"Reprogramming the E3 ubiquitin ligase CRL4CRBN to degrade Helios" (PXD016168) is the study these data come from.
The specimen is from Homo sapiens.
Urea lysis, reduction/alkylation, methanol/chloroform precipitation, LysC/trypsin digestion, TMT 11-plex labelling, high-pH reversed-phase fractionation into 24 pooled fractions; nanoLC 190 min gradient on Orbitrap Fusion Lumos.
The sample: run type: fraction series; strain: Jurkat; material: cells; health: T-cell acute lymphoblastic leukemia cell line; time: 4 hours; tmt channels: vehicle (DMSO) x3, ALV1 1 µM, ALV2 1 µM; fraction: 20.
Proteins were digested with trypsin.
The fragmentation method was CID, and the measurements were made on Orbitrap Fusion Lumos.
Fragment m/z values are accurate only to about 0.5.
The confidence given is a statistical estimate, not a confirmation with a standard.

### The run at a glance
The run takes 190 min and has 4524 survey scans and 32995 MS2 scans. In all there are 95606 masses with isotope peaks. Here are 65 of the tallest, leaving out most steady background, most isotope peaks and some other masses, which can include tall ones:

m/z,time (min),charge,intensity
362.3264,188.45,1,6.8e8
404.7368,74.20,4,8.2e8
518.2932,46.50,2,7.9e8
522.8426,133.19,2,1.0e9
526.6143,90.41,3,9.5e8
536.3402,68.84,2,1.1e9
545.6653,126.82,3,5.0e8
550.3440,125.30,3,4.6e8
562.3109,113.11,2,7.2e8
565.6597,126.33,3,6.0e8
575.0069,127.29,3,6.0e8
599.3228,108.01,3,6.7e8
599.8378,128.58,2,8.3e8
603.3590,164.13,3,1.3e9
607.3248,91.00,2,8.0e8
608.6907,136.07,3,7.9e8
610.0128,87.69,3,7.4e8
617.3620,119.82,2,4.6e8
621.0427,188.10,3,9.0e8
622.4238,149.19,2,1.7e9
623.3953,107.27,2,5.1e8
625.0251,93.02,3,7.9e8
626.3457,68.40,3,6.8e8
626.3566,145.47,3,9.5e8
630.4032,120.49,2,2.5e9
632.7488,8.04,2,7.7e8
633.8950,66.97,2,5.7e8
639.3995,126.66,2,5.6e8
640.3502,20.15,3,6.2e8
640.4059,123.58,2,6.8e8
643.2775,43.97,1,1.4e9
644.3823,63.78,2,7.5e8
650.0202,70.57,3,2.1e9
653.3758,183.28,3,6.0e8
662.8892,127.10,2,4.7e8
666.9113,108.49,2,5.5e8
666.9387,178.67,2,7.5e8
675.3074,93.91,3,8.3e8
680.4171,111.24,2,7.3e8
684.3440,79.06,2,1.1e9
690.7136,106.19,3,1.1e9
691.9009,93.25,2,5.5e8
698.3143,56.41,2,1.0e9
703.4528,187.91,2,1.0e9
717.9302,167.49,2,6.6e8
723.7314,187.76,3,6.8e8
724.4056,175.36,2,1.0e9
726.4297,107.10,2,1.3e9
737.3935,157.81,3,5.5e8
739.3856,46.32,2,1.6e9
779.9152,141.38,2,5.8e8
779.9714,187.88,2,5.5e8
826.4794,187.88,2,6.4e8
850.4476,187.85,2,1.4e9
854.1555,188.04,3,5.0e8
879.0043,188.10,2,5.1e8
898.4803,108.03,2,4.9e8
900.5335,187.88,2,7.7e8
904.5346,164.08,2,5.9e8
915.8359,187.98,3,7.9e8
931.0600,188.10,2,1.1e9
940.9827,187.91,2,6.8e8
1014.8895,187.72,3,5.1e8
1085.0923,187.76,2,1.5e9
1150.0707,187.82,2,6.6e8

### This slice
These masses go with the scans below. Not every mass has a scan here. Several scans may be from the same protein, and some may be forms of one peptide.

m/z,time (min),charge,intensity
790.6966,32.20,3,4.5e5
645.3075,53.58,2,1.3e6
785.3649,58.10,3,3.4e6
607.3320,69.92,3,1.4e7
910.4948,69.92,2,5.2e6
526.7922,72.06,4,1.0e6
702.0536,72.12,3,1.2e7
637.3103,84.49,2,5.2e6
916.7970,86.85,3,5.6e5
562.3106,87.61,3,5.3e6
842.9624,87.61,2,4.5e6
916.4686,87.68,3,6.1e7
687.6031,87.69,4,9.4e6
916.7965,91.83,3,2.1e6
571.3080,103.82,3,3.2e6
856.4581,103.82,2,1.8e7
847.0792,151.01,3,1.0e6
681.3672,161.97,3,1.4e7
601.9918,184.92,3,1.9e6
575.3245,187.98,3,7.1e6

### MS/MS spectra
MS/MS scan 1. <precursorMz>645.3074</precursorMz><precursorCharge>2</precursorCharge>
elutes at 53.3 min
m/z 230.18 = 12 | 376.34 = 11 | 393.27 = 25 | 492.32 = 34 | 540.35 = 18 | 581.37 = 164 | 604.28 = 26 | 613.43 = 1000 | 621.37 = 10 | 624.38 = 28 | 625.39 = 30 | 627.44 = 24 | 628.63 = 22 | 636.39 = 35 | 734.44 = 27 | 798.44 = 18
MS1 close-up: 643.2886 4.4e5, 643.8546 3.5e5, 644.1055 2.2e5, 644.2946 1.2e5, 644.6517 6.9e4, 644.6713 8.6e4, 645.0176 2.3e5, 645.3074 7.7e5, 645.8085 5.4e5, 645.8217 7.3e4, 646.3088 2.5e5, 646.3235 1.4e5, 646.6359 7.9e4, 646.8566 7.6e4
Annotated peaks:
| m/z | ion |
|---|---|
| 492.32 | b2 +(+229.16)-FD |
| 734.44 | b4 +IE |
| 636.39 | prec-18^2 |
Proposed peptide: (+229.16)-FDIEM(+15.99)SM(+15.99)R
Reliability: probable, 90%
Source protein: Neurolysin, mitochondrial (NLN, Q9BYT8)

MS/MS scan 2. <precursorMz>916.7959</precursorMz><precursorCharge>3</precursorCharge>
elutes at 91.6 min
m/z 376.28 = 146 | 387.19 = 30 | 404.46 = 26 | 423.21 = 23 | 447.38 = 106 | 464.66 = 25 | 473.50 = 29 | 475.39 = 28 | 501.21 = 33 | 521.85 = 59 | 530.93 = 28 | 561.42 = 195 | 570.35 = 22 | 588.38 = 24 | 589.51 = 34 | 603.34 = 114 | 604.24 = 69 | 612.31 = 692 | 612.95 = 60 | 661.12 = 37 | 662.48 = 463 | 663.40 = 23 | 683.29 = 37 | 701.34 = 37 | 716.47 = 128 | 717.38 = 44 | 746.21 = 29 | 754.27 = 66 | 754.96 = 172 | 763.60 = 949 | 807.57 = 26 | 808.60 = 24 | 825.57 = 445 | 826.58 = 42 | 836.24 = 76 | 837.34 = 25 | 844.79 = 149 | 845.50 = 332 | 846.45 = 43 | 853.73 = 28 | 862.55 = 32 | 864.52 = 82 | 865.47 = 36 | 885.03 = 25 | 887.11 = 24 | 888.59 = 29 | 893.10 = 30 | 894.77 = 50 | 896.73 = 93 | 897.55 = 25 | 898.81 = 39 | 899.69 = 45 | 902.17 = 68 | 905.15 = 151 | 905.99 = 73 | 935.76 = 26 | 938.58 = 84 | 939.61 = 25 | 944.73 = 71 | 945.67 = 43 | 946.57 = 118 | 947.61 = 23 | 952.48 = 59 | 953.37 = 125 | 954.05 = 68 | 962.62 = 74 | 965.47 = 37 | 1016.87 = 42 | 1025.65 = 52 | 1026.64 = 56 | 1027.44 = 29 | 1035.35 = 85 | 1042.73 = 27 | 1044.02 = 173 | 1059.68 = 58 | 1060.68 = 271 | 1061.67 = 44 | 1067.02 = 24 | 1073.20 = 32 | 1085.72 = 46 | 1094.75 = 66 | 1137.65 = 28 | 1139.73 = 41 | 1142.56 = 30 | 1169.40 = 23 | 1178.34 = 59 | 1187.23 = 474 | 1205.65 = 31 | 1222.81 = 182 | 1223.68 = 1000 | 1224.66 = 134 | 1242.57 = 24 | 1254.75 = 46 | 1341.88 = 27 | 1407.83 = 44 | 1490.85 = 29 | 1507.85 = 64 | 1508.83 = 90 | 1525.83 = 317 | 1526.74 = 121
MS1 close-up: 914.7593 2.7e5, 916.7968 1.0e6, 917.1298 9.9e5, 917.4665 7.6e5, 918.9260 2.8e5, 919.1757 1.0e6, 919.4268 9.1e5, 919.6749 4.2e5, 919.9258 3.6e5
Annotated peaks:
| m/z | ion |
|---|---|
| 447.38 | y2 +AK(+229.16) |
| 561.42 | y3 +N |
| 662.48 | y4 +T |
| 825.57 | y5 +Y |
| 938.58 | y6 +L |
| 1025.65 | y7 +S |
| 1139.73 | y8 +N |
| 1254.75 | y9 +D |
| 1341.88 | y10 +S |
| 1525.83 | y12 +PS |
| 763.60 | y12^2 |
| 844.79 | y13^2 +Y |
| 902.17 | y14^2 +N |
| 952.48 | y15^2 +T |
| 1137.65 | y18^2 +QLQ(+0.98) |
| 475.39 | b3 +(+229.16)-SSA |
| 603.34 | b4 +Q |
| 716.47 | b5 +L |
| 845.50 | b6 +Q(+0.98) |
| 946.57 | b7 +T |
| 1060.68 | b8 +N |
| 1223.68 | b9 +Y |
| 612.31 | b9^2 |
| 1407.83 | b11 +PS |
| 1044.02 | b17^2 |
| 1187.23 | b20^2 +TNA |
| 807.57 | y5-18 |
| 1508.83 | y12-17 |
| 1205.65 | b9-18 |
| 376.28 | y1 or a2 |
| 663.40 | y4+i |
| 717.38 | b5+i |
| 826.58 | y5+i |
| 846.45 | b6+i |
| 939.61 | y6+i |
| 947.61 | b7+i |
| 1061.67 | b8+i |
| 1224.66 | b9+i |
| 1526.74 | y12+i |
Proposed peptide: (+229.16)-SSAQLQ(+0.98)TNYPSSDNSLYTNAK(+229.16)
Reliability: favoured, 65%
Other possibilities: (+229.16)-SSAQ(+0.98)LQTNYPSSDNSLYTNAK(+229.16), outside chance, 30%
The site of the modification is ambiguous.
Source protein: Protein max (MAX, P61244)

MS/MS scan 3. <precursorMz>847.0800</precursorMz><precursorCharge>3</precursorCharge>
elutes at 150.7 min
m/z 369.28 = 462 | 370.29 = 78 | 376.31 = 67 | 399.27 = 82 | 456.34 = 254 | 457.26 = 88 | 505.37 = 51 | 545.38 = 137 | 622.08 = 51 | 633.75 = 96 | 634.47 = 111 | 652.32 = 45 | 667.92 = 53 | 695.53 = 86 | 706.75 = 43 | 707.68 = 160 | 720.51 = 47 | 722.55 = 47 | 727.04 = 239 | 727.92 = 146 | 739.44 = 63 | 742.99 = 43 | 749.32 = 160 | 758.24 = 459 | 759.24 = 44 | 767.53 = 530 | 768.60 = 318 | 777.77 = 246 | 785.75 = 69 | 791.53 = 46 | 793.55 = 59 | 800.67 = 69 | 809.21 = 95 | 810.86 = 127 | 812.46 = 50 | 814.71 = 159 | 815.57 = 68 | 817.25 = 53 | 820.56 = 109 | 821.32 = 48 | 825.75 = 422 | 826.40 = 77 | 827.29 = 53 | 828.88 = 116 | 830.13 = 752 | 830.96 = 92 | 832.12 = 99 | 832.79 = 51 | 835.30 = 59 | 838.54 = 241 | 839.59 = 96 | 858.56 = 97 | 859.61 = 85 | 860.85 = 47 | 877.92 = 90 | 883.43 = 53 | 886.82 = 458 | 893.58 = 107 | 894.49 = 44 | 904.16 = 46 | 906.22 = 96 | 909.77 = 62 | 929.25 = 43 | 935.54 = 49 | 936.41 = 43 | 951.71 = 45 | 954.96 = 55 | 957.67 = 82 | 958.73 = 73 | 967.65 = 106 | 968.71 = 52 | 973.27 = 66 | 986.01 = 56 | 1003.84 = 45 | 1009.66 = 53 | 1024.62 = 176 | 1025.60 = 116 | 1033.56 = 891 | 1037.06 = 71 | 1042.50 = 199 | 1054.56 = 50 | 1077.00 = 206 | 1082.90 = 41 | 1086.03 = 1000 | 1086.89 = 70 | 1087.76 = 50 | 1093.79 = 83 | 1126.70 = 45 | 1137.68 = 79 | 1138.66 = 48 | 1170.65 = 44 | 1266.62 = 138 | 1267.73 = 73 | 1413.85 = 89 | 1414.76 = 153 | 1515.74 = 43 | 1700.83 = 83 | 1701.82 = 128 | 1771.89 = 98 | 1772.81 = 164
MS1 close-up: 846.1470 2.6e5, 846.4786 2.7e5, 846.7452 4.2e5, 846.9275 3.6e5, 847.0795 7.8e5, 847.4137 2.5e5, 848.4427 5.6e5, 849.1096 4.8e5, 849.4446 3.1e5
Annotated peaks:
| m/z | ion |
|---|---|
| 369.28 | y3 +PPR |
| 456.34 | y4 +S |
| 767.53 | y7 +PTL |
| 838.54 | y8 +A |
| 967.65 | y9 +E |
| 1024.62 | y10 +G |
| 545.38 | b3 +(+229.16)-TDV |
| 1009.66 | b7 |
| 634.47 | b9^2 +EE |
| 1414.76 | b10 +F |
| 707.68 | b10^2 |
| 1515.74 | b11 +T |
| 758.24 | b11^2 |
| 1701.82 | b13 +GE |
| 1772.81 | b14 +A |
| 886.82 | b14^2 |
| 935.54 | b15^2 +P |
| 986.01 | b16^2 +T |
| 1042.50 | b17^2 +L |
| 1086.03 | b18^2 +S |
| 820.56 | y8-18 |
| 877.92 | b14-18^2 |
| 1033.56 | b17-18^2 |
| 1077.00 | b18-18^2 |
| 370.29 | y3+i |
| 457.26 | y4+i |
| 768.60 | y7+i |
| 839.59 | y8+i |
| 968.71 | y9+i |
| 1025.60 | y10+i |
Proposed peptide: (+229.16)-TDVSN(+0.98)FDEEFTGEAPTLSPPR
Reliability: probable, 90%
Source protein: Serine/threonine-protein kinase N1 (PKN1, Q16512)

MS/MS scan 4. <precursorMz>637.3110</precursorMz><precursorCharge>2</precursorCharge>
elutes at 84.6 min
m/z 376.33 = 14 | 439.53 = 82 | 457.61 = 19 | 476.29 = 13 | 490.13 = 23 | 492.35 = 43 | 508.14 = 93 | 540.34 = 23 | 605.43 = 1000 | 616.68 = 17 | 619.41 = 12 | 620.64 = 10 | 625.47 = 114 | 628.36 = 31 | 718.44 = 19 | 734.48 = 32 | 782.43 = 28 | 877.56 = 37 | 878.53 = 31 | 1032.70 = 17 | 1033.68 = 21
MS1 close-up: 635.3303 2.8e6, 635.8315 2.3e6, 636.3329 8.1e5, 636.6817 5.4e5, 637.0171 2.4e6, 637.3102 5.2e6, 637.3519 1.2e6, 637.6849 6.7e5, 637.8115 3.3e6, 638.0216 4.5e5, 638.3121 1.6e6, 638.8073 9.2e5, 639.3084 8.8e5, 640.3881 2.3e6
Annotated peaks:
| m/z | ion |
|---|---|
| 540.34 | y4 |
| 782.43 | y6 +IE |
| 492.35 | b2 +(+229.16)-FD |
| 605.43 | b3 +I |
| 734.48 | b4 +E |
| 628.36 | prec-18^2 |
Proposed peptide: (+229.16)-FDIEM(+15.99)SMR
Reliability: uncertain, 55%
Other possibilities: (+229.16)-FDIEMSM(+15.99)R, outside chance, 30%
The site of the modification is ambiguous.
Source protein: Neurolysin, mitochondrial (NLN, Q9BYT8)

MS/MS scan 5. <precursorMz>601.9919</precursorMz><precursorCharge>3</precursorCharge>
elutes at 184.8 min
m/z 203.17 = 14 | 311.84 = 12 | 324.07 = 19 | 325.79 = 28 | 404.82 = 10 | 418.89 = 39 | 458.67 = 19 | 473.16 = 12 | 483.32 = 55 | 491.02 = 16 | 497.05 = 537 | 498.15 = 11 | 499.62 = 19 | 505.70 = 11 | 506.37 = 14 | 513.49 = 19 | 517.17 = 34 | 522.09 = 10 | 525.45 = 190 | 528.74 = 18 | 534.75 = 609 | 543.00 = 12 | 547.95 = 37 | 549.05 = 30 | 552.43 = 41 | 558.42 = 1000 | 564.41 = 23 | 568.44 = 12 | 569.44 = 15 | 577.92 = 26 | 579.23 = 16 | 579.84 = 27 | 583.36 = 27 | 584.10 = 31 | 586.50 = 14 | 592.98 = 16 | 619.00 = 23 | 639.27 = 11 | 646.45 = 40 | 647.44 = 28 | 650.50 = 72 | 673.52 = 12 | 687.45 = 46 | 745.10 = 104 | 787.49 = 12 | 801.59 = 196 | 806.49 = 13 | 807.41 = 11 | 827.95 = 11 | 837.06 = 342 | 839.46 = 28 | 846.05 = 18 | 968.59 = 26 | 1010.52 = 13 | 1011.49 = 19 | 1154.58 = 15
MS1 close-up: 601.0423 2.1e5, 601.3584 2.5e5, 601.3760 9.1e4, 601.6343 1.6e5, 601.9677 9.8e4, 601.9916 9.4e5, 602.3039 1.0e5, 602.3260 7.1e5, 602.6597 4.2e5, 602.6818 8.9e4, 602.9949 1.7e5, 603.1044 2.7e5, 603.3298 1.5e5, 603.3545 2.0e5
Annotated peaks:
| m/z | ion |
|---|---|
| 839.46 | y8 |
| 968.59 | y9 +E |
| 577.92 | y10^2 +W |
| 646.45 | y11^2 +H |
| 650.50 | b4 |
| 325.79 | b4^2 |
| 418.89 | b5^2 +W |
| 483.32 | b6^2 +E |
| 547.95 | b7^2 +E |
| 583.36 | b8^2 +A |
| 619.00 | b9^2 +A |
| 687.45 | b10^2 +H |
| 745.10 | b11^2 +D |
| 497.05 | b11^3 |
| 801.59 | b12^2 +L |
| 534.75 | b12^3 |
| 837.06 | b13^2 +A |
| 558.42 | b13^3 |
Proposed peptide: (+229.16)-LLGHWEEAAHDLAL
Reliability: secure, 99%
Source protein: Hsc70-interacting protein (ST13, P50502) (or a close relative)

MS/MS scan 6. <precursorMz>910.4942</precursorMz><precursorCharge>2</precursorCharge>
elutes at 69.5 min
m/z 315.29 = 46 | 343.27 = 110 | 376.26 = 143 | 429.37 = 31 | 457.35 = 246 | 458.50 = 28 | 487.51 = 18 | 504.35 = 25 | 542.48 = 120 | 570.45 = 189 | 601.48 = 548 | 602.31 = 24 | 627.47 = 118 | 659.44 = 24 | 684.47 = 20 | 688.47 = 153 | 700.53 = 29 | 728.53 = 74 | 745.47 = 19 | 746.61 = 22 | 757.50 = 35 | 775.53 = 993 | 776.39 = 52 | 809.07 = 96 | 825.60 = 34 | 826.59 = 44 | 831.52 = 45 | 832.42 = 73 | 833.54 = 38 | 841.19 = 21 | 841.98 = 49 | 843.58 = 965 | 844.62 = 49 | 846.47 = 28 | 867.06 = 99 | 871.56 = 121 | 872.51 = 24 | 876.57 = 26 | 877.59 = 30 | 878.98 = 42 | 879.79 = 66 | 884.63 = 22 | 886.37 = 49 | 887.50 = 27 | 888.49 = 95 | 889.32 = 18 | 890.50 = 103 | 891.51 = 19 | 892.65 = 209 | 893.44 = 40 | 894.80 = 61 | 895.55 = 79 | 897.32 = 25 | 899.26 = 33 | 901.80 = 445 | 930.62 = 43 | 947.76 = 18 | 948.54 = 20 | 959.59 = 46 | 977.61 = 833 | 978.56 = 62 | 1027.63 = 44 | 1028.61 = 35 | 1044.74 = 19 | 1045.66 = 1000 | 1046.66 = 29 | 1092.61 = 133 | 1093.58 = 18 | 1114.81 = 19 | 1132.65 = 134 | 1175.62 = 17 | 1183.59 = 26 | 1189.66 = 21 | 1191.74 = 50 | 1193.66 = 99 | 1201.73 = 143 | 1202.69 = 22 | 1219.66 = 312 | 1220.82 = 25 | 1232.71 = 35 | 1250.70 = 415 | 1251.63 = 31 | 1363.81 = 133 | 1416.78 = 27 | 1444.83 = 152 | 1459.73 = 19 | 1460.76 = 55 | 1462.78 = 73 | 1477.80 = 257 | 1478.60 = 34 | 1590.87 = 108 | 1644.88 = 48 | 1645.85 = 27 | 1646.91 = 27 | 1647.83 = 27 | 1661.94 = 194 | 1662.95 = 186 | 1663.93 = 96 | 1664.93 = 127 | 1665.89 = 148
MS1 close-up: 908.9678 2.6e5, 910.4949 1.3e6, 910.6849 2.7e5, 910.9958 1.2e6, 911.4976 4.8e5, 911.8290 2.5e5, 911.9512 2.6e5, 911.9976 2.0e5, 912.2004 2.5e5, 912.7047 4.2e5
Annotated peaks:
| m/z | ion |
|---|---|
| 376.26 | y1 +K(+229.16) |
| 504.35 | y2 +Q |
| 601.48 | y3 +P |
| 688.47 | y4 +S |
| 775.53 | y5 +S |
| 890.50 | y6 +D |
| 977.61 | y7 +S |
| 1092.61 | y8 +D |
| 1193.66 | y9 +T |
| 1250.70 | y10 +G |
| 1363.81 | y11 +L |
| 1477.80 | y12 +N |
| 343.27 | b1 +(+229.16)-L |
| 457.35 | b2 +N |
| 570.45 | b3 +L |
| 627.47 | b4 +G |
| 728.53 | b5 +T |
| 843.58 | b6 +D |
| 930.62 | b7 +S |
| 1045.66 | b8 +D |
| 1132.65 | b9 +S |
| 1219.66 | b10 +S |
| 1444.83 | b12 +PQ |
| 757.50 | y5-18 |
| 959.59 | y7-18 |
| 1175.62 | y9-18 |
| 1232.71 | y10-18 |
| 1460.76 | y12-17 |
| 825.60 | b6-18 |
| 826.59 | b6-17 |
| 1027.63 | b8-18 |
| 1201.73 | b10-18 |
| 315.29 | a1 |
| 429.37 | a2 |
| 542.48 | a3 |
| 700.53 | a5 |
| 1191.74 | a10 |
| 1416.78 | a12 |
| 901.80 | prec-18^2 |
| 458.50 | b2+i |
| 602.31 | y3+i |
| 776.39 | y5+i |
| 844.62 | b6+i |
| 891.51 | y6+i |
| 978.56 | y7+i |
| 1046.66 | b8+i |
| 1093.58 | y8+i |
| 1220.82 | b10+i |
| 1251.63 | y10+i |
| 1478.60 | y12+i |
Proposed peptide: (+229.16)-LNLGTDSDSSPQK(+229.16)
Reliability: secure, 99%
Source protein: Serine/threonine-protein kinase N1 (PKN1, Q16512)

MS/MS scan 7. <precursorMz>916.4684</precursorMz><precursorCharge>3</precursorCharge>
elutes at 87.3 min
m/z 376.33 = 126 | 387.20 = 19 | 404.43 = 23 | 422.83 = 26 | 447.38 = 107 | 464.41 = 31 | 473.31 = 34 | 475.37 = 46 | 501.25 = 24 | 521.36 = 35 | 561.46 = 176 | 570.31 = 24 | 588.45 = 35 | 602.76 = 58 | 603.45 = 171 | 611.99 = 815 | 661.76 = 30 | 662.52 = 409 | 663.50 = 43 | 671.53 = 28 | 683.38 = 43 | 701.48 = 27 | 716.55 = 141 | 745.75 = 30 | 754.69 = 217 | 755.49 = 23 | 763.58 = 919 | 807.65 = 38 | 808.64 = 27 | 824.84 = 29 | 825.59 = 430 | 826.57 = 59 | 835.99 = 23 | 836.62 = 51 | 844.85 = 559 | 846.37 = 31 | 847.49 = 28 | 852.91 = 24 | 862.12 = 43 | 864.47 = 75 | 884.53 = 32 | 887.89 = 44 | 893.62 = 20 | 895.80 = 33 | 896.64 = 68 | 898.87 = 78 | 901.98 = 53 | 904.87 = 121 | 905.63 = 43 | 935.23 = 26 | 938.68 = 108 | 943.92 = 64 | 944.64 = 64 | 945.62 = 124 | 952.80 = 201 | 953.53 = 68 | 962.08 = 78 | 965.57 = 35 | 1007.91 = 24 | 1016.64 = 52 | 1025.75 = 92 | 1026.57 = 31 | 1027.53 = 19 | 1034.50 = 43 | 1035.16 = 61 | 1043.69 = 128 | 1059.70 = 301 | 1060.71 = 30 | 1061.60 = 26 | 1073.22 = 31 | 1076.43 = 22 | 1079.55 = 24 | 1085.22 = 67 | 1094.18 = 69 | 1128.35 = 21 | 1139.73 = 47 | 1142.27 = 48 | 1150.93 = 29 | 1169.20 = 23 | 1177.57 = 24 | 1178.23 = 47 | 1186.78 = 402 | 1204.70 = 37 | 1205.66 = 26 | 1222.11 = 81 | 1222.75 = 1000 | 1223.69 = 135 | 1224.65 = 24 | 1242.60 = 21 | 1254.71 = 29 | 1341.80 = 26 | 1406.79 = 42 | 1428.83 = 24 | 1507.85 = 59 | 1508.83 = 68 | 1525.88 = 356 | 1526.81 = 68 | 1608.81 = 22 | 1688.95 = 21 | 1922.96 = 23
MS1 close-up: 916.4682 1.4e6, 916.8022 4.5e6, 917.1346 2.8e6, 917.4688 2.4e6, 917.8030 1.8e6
Annotated peaks:
| m/z | ion |
|---|---|
| 447.38 | y2 +AK(+229.16) |
| 561.46 | y3 +N |
| 662.52 | y4 +T |
| 825.59 | y5 +Y |
| 938.68 | y6 +L |
| 1025.75 | y7 +S |
| 1139.73 | y8 +N |
| 1254.71 | y9 +D |
| 1341.80 | y10 +S |
| 671.53 | y10^2 |
| 1428.83 | y11 +S |
| 1525.88 | y12 +P |
| 763.58 | y12^2 |
| 1688.95 | y13 +Y |
| 844.85 | y13^2 |
| 901.98 | y14^2 +N |
| 952.80 | y15^2 +T |
| 1016.64 | y16^2 +Q |
| 1073.22 | y17^2 +L |
| 404.43 | b2 +(+229.16)-SS |
| 475.37 | b3 +A |
| 603.45 | b4 +Q |
| 716.55 | b5 +L |
| 945.62 | b7 +QT |
| 1059.70 | b8 +N |
| 1222.75 | b9 +Y |
| 611.99 | b9^2 |
| 1406.79 | b11 +PS |
| 1608.81 | b13 +SD |
| 862.12 | b14^2 +N |
| 1922.96 | b16 +SL |
| 962.08 | b16^2 |
| 1043.69 | b17^2 +Y |
| 1094.18 | b18^2 +T |
| 1186.78 | b20^2 +NA |
| 807.65 | y5-18 |
| 1507.85 | y12-18 |
| 1508.83 | y12-17 |
| 754.69 | y12-18^2 |
| 1204.70 | b9-18 |
| 376.33 | y1 or a2 |
| 663.50 | y4+i |
| 1026.57 | y7+i |
| 1060.71 | b8+i |
| 1223.69 | b9+i |
| 1526.81 | y12+i |
Proposed peptide: (+229.16)-SSAQLQTNYPSSDNSLYTNAK(+229.16)
Reliability: secure, 99%
Source protein: Protein max (MAX, P61244)

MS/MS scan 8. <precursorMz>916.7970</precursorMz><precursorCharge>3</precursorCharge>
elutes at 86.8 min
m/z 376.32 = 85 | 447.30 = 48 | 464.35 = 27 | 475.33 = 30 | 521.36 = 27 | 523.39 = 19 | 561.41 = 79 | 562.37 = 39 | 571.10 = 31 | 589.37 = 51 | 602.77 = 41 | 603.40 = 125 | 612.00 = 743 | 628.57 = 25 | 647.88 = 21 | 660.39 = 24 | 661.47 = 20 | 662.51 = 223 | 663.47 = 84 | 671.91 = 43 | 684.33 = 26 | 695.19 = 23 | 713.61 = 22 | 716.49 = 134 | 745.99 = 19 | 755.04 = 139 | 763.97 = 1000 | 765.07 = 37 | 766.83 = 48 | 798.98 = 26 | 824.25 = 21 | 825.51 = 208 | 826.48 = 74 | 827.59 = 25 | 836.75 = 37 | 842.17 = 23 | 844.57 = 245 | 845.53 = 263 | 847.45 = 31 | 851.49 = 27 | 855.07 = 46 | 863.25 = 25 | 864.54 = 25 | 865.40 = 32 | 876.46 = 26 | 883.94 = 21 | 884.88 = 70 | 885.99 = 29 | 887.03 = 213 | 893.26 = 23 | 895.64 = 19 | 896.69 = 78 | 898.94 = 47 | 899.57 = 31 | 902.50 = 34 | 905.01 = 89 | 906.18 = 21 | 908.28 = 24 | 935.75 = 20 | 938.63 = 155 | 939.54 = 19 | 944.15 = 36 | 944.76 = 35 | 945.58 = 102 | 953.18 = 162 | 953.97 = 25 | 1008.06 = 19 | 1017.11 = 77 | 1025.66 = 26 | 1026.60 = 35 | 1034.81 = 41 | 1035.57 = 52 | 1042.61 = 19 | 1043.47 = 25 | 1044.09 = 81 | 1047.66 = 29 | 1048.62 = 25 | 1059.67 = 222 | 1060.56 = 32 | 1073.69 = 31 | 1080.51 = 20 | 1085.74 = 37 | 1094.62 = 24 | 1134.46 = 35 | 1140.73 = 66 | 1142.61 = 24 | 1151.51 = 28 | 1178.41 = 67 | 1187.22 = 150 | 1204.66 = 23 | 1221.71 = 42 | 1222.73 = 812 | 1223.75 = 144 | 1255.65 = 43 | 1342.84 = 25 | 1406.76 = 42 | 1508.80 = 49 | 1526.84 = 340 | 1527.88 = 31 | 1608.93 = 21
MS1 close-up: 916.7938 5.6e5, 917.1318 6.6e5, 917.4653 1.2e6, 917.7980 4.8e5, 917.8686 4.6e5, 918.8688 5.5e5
Relative to scan 7, this peptide measures about 0.99 Da heavier. Shared peaks include that scan's y5, y6, y7, y10^2, y12^2, y15^2, y16^2 and y17^2.
Annotated peaks:
| m/z | ion |
|---|---|
| 376.32 | y1 +K(+229.16) |
| 561.41 | y3 +NA |
| 662.51 | y4 +T |
| 825.51 | y5 +Y |
| 938.63 | y6 +L |
| 1025.66 | y7 +S |
| 1140.73 | y8 +N(+0.98) |
| 1255.65 | y9 +D |
| 1342.84 | y10 +S |
| 671.91 | y10^2 |
| 1526.84 | y12 +PS |
| 763.97 | y12^2 |
| 845.53 | y13^2 +Y |
| 902.50 | y14^2 +N |
| 953.18 | y15^2 +T |
| 1017.11 | y16^2 +Q |
| 1073.69 | y17^2 +L |
| 475.33 | b3 +(+229.16)-SSA |
| 603.40 | b4 +Q |
| 716.49 | b5 +L |
| 844.57 | b6 +Q |
| 945.58 | b7 +T |
| 1059.67 | b8 +N |
| 1222.73 | b9 +Y |
| 612.00 | b9^2 |
| 660.39 | b10^2 +P |
| 1406.76 | b11 +S |
| 1608.93 | b13 +SD |
| 1044.09 | b17^2 |
| 1094.62 | b18^2 +T |
| 1187.22 | b20^2 +NA |
| 1508.80 | y12-18 |
| 755.04 | y12-18^2 |
| 1204.66 | b9-18 |
| 562.37 | y3+i |
| 663.47 | y4+i |
| 939.54 | y6+i |
| 1060.56 | b8+i |
| 1223.75 | b9+i |
| 1527.88 | y12+i |
Proposed peptide: (+229.16)-SSAQLQTNYPSSDN(+0.98)SLYTNAK(+229.16)
Reliability: probable, 90%
Source protein: Protein max (MAX, P61244)

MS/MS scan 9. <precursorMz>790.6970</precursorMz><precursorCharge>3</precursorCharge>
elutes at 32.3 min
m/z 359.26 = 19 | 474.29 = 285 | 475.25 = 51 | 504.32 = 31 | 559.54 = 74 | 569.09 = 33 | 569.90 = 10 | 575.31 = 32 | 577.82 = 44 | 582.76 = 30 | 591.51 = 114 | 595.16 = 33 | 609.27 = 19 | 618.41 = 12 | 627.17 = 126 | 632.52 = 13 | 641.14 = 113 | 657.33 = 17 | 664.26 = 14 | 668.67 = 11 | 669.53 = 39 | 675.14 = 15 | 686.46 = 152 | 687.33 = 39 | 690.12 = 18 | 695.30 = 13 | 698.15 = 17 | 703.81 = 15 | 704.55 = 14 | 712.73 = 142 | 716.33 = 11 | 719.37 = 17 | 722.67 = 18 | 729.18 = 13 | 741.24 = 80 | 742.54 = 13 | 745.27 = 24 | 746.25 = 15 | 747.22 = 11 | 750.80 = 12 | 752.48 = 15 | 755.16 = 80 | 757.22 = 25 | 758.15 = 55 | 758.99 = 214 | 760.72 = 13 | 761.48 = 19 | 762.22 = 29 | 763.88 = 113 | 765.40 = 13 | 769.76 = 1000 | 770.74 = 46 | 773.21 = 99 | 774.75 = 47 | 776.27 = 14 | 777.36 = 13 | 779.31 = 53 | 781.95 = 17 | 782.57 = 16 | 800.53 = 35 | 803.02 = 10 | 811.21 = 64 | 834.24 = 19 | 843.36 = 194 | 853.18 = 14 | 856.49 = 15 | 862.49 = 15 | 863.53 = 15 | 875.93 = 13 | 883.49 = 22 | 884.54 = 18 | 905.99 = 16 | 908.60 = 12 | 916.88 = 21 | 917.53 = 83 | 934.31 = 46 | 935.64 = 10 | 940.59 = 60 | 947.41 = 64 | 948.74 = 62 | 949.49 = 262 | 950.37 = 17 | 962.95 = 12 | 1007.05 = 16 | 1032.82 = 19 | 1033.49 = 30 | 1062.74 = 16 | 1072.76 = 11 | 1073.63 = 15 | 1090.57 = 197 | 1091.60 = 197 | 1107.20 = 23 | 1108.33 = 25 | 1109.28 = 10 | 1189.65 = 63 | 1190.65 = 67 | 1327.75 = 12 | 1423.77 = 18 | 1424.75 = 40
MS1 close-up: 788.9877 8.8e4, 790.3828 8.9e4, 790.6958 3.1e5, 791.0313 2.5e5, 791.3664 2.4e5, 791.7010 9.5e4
Annotated peaks:
| m/z | ion |
|---|---|
| 504.32 | y6 |
| 575.31 | y7 +A |
| 1033.49 | y11 |
| 1090.57 | y12 +G |
| 1189.65 | y13 +V |
| 712.73 | y15^2 +PH |
| 843.36 | y17^2 +NM(+15.99) |
| 474.29 | b2 +(+229.16)-ED |
| 686.46 | b4 +PD |
| 800.53 | b5 +N |
| 947.41 | b6 +M(+15.99) |
| 591.51 | b8^2 +PH |
| 641.14 | b9^2 +V |
| 669.53 | b10^2 +G |
| 755.16 | b12^2 +GN |
| 627.17 | y19-18^3 |
| 475.25 | b2+i |
| 687.33 | b4+i |
Proposed peptide: (+229.16)-EDPDNM(+15.99)PHVGGNTWAGGTGGR
Reliability: secure, 99%
Source protein: von Willebrand factor A domain-containing protein 8 (VWA8, A3KMH1)

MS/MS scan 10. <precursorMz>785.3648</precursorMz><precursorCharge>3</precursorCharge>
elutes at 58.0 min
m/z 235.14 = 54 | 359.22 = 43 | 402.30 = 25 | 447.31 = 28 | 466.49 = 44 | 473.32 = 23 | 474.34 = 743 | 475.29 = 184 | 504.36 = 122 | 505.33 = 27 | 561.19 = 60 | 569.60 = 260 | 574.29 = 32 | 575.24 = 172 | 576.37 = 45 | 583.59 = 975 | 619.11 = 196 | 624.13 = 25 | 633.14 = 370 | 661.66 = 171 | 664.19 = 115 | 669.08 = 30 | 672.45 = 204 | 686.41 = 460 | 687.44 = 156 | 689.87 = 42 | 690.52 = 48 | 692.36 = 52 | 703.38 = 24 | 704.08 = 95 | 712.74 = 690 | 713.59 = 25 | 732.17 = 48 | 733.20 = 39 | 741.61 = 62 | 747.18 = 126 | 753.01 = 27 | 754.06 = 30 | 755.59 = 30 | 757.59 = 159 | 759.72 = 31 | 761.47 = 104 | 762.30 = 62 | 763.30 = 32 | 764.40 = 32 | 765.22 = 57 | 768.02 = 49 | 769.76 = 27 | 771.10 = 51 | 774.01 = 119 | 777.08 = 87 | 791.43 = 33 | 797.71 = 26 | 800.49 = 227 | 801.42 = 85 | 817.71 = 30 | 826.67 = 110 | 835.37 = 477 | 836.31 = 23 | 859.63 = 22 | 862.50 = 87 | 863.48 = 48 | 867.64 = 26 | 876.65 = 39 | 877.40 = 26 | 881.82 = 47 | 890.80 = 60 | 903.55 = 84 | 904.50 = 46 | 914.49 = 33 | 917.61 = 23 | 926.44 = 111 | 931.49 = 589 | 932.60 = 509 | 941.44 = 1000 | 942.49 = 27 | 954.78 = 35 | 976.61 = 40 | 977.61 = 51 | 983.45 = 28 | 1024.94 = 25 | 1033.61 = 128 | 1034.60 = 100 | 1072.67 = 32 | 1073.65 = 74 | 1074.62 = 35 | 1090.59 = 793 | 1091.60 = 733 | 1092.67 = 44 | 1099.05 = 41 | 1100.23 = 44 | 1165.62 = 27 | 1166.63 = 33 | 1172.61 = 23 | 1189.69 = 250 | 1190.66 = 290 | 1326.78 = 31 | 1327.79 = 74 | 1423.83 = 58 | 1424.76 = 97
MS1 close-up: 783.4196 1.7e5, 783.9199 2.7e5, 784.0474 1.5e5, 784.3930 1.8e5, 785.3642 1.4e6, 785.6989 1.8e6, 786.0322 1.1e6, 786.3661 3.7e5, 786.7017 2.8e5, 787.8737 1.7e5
Relative to scan 9, the neutral mass is about 16.00 Da lighter. Shared peaks include that scan's b2, b4, b5, y6, y7, y11, y13 and y15^2. Moved by the same mass, divided by the ion's charge: scan 9's b6 to 931.49, b8^2 to 583.59, b9^2 to 633.14, b10^2 to 661.66, b12^2 to 747.18.
Annotated peaks:
| m/z | ion |
|---|---|
| 447.31 | y5 |
| 504.36 | y6 +G |
| 575.24 | y7 +A |
| 761.47 | y8 +W |
| 862.50 | y9 +T |
| 976.61 | y10 +N |
| 1033.61 | y11 +G |
| 1189.69 | y13 +VG |
| 1326.78 | y14 +H |
| 664.19 | y14^2 |
| 1423.83 | y15 +P |
| 712.74 | y15^2 |
| 835.37 | y17^2 +NM |
| 359.22 | b1 +(+229.16)-E |
| 474.34 | b2 +D |
| 686.41 | b4 +PD |
| 800.49 | b5 +N |
| 931.49 | b6 +M |
| 1165.62 | b8 +PH |
| 583.59 | b8^2 |
| 633.14 | b9^2 +V |
| 661.66 | b10^2 +G |
| 689.87 | b11^2 +G |
| 747.18 | b12^2 +N |
| 914.49 | b6-17 |
| 903.55 | a6 |
| 1090.59 | y12 or b20^2 |
| 475.29 | b2+i |
| 505.33 | y6+i |
| 576.37 | y7+i |
| 687.44 | b4+i |
| 762.30 | y8+i |
| 801.42 | b5+i |
| 863.48 | y9+i |
| 1034.60 | y11+i |
Proposed peptide: (+229.16)-EDPDNMPHVGGNTWAGGTGGR
Reliability: secure, 99%
Source protein: von Willebrand factor A domain-containing protein 8 (VWA8, A3KMH1)

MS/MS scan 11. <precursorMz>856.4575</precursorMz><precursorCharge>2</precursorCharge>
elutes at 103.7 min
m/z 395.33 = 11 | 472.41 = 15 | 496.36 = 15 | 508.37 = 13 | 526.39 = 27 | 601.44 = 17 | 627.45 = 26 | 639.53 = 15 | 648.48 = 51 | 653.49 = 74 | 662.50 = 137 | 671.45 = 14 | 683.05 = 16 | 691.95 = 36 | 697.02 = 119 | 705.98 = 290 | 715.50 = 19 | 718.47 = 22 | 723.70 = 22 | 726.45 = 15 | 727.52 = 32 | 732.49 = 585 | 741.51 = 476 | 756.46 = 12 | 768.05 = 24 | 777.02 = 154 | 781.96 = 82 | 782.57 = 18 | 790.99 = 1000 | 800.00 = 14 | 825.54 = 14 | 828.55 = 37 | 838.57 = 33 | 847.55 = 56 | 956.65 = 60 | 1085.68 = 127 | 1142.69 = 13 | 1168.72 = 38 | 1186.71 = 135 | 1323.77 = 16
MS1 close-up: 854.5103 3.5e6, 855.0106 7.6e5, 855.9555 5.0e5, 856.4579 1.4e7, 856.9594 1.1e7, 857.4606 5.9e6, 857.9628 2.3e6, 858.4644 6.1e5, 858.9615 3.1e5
Annotated peaks:
| m/z | ion |
|---|---|
| 526.39 | y5 |
| 627.45 | y6 +T |
| 472.41 | b2 +(+229.16)-LE |
| 601.44 | b3 +E |
| 715.50 | b4 +N |
| 828.55 | b5 +L |
| 956.65 | b6 +Q |
| 1085.68 | b7 +E |
| 1186.71 | b8 +T |
| 1323.77 | b9 +H |
| 662.50 | b9^2 |
| 705.98 | b10^2 +S |
| 741.51 | b11^2 +A |
| 790.99 | b12^2 +V |
| 1168.72 | b8-18 |
| 697.02 | b10-18^2 |
| 732.49 | b11-18^2 |
| 781.96 | b12-18^2 |
| 847.55 | prec-18^2 |
Proposed peptide: (+229.16)-LEENLQETHSAVL
Reliability: secure, 99%
Source protein: Solute carrier family 35 member F2 (SLC35F2, Q8IXU6)

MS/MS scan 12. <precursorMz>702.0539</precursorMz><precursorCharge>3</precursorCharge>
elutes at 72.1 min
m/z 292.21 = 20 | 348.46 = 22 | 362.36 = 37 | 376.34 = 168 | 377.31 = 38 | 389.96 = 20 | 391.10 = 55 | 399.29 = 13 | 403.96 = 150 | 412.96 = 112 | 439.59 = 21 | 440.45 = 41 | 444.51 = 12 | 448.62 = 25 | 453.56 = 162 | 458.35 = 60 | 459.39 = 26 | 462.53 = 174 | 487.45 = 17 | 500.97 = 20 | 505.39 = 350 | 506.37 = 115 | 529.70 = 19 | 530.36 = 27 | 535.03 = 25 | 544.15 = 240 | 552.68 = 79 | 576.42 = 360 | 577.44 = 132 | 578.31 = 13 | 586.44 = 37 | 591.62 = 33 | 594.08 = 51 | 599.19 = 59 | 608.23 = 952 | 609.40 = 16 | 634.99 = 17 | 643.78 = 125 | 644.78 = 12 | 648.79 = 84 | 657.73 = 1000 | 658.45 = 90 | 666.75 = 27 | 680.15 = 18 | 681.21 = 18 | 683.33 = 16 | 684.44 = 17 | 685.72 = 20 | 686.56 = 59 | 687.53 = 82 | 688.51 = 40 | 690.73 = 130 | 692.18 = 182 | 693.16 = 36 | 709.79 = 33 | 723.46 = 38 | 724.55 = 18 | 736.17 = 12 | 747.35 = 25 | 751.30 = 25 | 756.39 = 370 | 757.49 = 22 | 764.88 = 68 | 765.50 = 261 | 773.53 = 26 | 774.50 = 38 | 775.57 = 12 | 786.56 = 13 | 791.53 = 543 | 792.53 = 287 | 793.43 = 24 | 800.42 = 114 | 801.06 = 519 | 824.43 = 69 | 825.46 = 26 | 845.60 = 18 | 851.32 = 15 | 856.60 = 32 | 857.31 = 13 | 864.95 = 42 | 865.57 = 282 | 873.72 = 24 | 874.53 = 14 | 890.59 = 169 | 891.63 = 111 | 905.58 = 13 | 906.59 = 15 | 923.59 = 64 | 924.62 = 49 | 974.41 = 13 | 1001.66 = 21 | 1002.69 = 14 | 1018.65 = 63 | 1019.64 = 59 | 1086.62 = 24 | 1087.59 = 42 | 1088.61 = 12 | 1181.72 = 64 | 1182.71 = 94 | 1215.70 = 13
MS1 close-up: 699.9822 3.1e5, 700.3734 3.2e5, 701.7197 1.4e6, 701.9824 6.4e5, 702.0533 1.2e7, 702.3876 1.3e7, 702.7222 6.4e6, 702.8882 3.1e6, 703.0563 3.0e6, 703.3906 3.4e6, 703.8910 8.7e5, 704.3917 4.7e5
Annotated peaks:
| m/z | ion |
|---|---|
| 376.34 | y1 +K(+229.16) |
| 505.39 | y2 +E |
| 576.42 | y3 +A |
| 791.53 | y5 +SQ |
| 890.59 | y6 +V |
| 1018.65 | y7 +Q |
| 1181.72 | y8 +Y |
| 591.62 | y8^2 |
| 458.35 | b2 +(+229.16)-LD |
| 586.44 | b4 +AG |
| 723.46 | b5 +H |
| 362.36 | b5^2 |
| 824.43 | b6 +T |
| 412.96 | b6^2 |
| 923.59 | b7 +V |
| 462.53 | b7^2 |
| 1086.62 | b8 +Y |
| 608.23 | b9^2 +Q |
| 657.73 | b10^2 +V |
| 800.42 | b13^2 +SQA |
| 687.53 | y4-17 |
| 773.53 | y5-18 |
| 774.50 | y5-17 |
| 403.96 | b6-18^2 |
| 453.56 | b7-18^2 |
| 377.31 | y1+i |
| 506.37 | y2+i |
| 577.44 | y3+i |
| 688.51 | y4-17+i |
| 724.55 | b5+i |
| 775.57 | y5-17+i |
| 792.53 | y5+i |
| 825.46 | b6+i |
| 891.63 | y6+i |
Proposed peptide: (+229.16)-LDAGHTVYQVSQAEK(+229.16)
Reliability: secure, 99%
Source protein: von Willebrand factor A domain-containing protein 8 (VWA8, A3KMH1)

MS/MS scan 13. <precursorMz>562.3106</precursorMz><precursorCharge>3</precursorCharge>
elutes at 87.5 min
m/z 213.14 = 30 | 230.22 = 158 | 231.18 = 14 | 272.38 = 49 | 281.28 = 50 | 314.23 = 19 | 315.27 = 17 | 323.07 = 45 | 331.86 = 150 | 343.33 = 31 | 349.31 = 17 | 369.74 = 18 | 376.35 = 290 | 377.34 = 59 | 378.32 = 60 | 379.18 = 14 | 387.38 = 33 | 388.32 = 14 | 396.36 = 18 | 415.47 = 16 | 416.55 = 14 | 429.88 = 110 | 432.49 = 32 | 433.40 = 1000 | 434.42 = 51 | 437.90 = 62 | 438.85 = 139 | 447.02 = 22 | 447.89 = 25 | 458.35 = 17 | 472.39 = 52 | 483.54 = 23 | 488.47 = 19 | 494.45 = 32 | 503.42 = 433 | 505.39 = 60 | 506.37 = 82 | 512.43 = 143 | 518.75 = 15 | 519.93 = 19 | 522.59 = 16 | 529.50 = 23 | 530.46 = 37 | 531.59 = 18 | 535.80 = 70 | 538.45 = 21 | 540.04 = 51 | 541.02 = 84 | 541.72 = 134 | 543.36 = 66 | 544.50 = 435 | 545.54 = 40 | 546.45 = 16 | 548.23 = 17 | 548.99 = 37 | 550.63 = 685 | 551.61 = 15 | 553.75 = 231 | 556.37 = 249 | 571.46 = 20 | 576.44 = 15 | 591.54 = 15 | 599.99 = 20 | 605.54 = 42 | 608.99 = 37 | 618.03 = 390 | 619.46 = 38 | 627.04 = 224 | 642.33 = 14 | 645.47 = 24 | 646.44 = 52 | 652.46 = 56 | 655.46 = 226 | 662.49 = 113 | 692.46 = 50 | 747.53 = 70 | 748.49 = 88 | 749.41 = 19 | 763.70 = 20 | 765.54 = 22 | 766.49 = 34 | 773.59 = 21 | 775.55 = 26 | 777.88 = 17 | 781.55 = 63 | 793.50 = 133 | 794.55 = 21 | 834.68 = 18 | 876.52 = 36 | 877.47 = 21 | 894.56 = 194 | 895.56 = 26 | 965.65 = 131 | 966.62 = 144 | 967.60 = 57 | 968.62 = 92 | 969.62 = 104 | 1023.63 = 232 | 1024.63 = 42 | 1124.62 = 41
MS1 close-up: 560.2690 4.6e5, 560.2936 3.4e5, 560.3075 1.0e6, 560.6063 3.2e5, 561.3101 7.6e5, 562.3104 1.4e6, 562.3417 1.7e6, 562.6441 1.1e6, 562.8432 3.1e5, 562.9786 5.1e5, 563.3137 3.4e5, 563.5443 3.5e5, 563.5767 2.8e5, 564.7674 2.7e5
Annotated peaks:
| m/z | ion |
|---|---|
| 376.35 | y1 +K(+229.16) |
| 433.40 | y2 +G |
| 281.28 | y3^2 +Q |
| 662.49 | y4 +T |
| 331.86 | y4^2 |
| 447.02 | y6^2 +TE |
| 541.02 | y8^2 +ST |
| 343.33 | b1 +(+229.16)-L |
| 692.46 | b4 +DFS |
| 793.50 | b5 +T |
| 894.56 | b6 +T |
| 447.89 | b6^2 |
| 1023.63 | b7 +E |
| 512.43 | b7^2 |
| 1124.62 | b8 +T |
| 627.04 | b9^2 +Q |
| 655.46 | b10^2 +G |
| 544.50 | y3-17 |
| 645.47 | y4-17 |
| 876.52 | b6-18 |
| 438.85 | b6-18^2 |
| 503.42 | b7-18^2 |
| 618.03 | b9-18^2 |
| 646.44 | b10-18^2 |
| 556.37 | prec-18^3 |
| 377.34 | y1+i |
| 434.42 | y2+i |
| 545.54 | y3-17+i |
| 794.55 | b5+i |
| 877.47 | b6-18+i |
| 895.56 | b6+i |
| 1024.63 | b7+i |
Proposed peptide: (+229.16)-LDFSTTETQGK(+229.16)
Reliability: secure, 99%
Source protein: Serine/threonine-protein kinase ATR (ATR, Q13535)

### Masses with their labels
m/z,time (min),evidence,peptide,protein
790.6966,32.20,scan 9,(+229.16)-EDPDNM(+15.99)PHVGGNTWAGGTGGR,VWA8
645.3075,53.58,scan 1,(+229.16)-FDIEM(+15.99)SM(+15.99)R,NLN
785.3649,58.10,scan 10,(+229.16)-EDPDNMPHVGGNTWAGGTGGR,VWA8
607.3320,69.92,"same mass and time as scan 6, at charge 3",(+229.16)-LNLGTDSDSSPQK(+229.16),PKN1
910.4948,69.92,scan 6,(+229.16)-LNLGTDSDSSPQK(+229.16),PKN1
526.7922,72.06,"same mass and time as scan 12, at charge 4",(+229.16)-LDAGHTVYQVSQAEK(+229.16),VWA8
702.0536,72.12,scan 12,(+229.16)-LDAGHTVYQVSQAEK(+229.16),VWA8
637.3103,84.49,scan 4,(+229.16)-FDIEM(+15.99)SMR (site uncertain),NLN
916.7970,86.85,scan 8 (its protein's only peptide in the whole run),(+229.16)-SSAQLQTNYPSSDN(+0.98)SLYTNAK(+229.16),MAX (rests on one peptide)
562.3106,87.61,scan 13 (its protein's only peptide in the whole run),(+229.16)-LDFSTTETQGK(+229.16),ATR (rests on one peptide)
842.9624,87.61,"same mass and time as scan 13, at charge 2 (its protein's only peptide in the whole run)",(+229.16)-LDFSTTETQGK(+229.16),ATR (rests on one peptide)
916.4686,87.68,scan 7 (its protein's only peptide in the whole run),(+229.16)-SSAQLQTNYPSSDNSLYTNAK(+229.16),MAX (rests on one peptide)
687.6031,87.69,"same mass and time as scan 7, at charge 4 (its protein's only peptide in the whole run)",(+229.16)-SSAQLQTNYPSSDNSLYTNAK(+229.16),MAX (rests on one peptide)
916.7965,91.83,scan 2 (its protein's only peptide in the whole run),(+229.16)-SSAQLQ(+0.98)TNYPSSDNSLYTNAK(+229.16) (site uncertain),MAX (rests on one peptide)
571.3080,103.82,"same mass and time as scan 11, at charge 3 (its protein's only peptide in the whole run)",(+229.16)-LEENLQETHSAVL,SLC35F2 (rests on one peptide)
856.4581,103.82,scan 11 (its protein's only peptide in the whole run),(+229.16)-LEENLQETHSAVL,SLC35F2 (rests on one peptide)
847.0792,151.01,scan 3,(+229.16)-TDVSN(+0.98)FDEEFTGEAPTLSPPR,PKN1
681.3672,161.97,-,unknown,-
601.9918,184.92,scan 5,(+229.16)-LLGHWEEAAHDLAL,ST13 (or a close relative)
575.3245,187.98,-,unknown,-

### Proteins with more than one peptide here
- Scans 3 and 6: 2 peptides of Serine/threonine-protein kinase N1 (PKN1, Q16512). These scans cover residues 553-565 and 899-919 of its 942 residues.
- Scans 9, 10 and 12: 2 peptides of von Willebrand factor A domain-containing protein 8 (VWA8, A3KMH1). These scans cover residues 1556-1576 and 1590-1604 of its 1905 residues.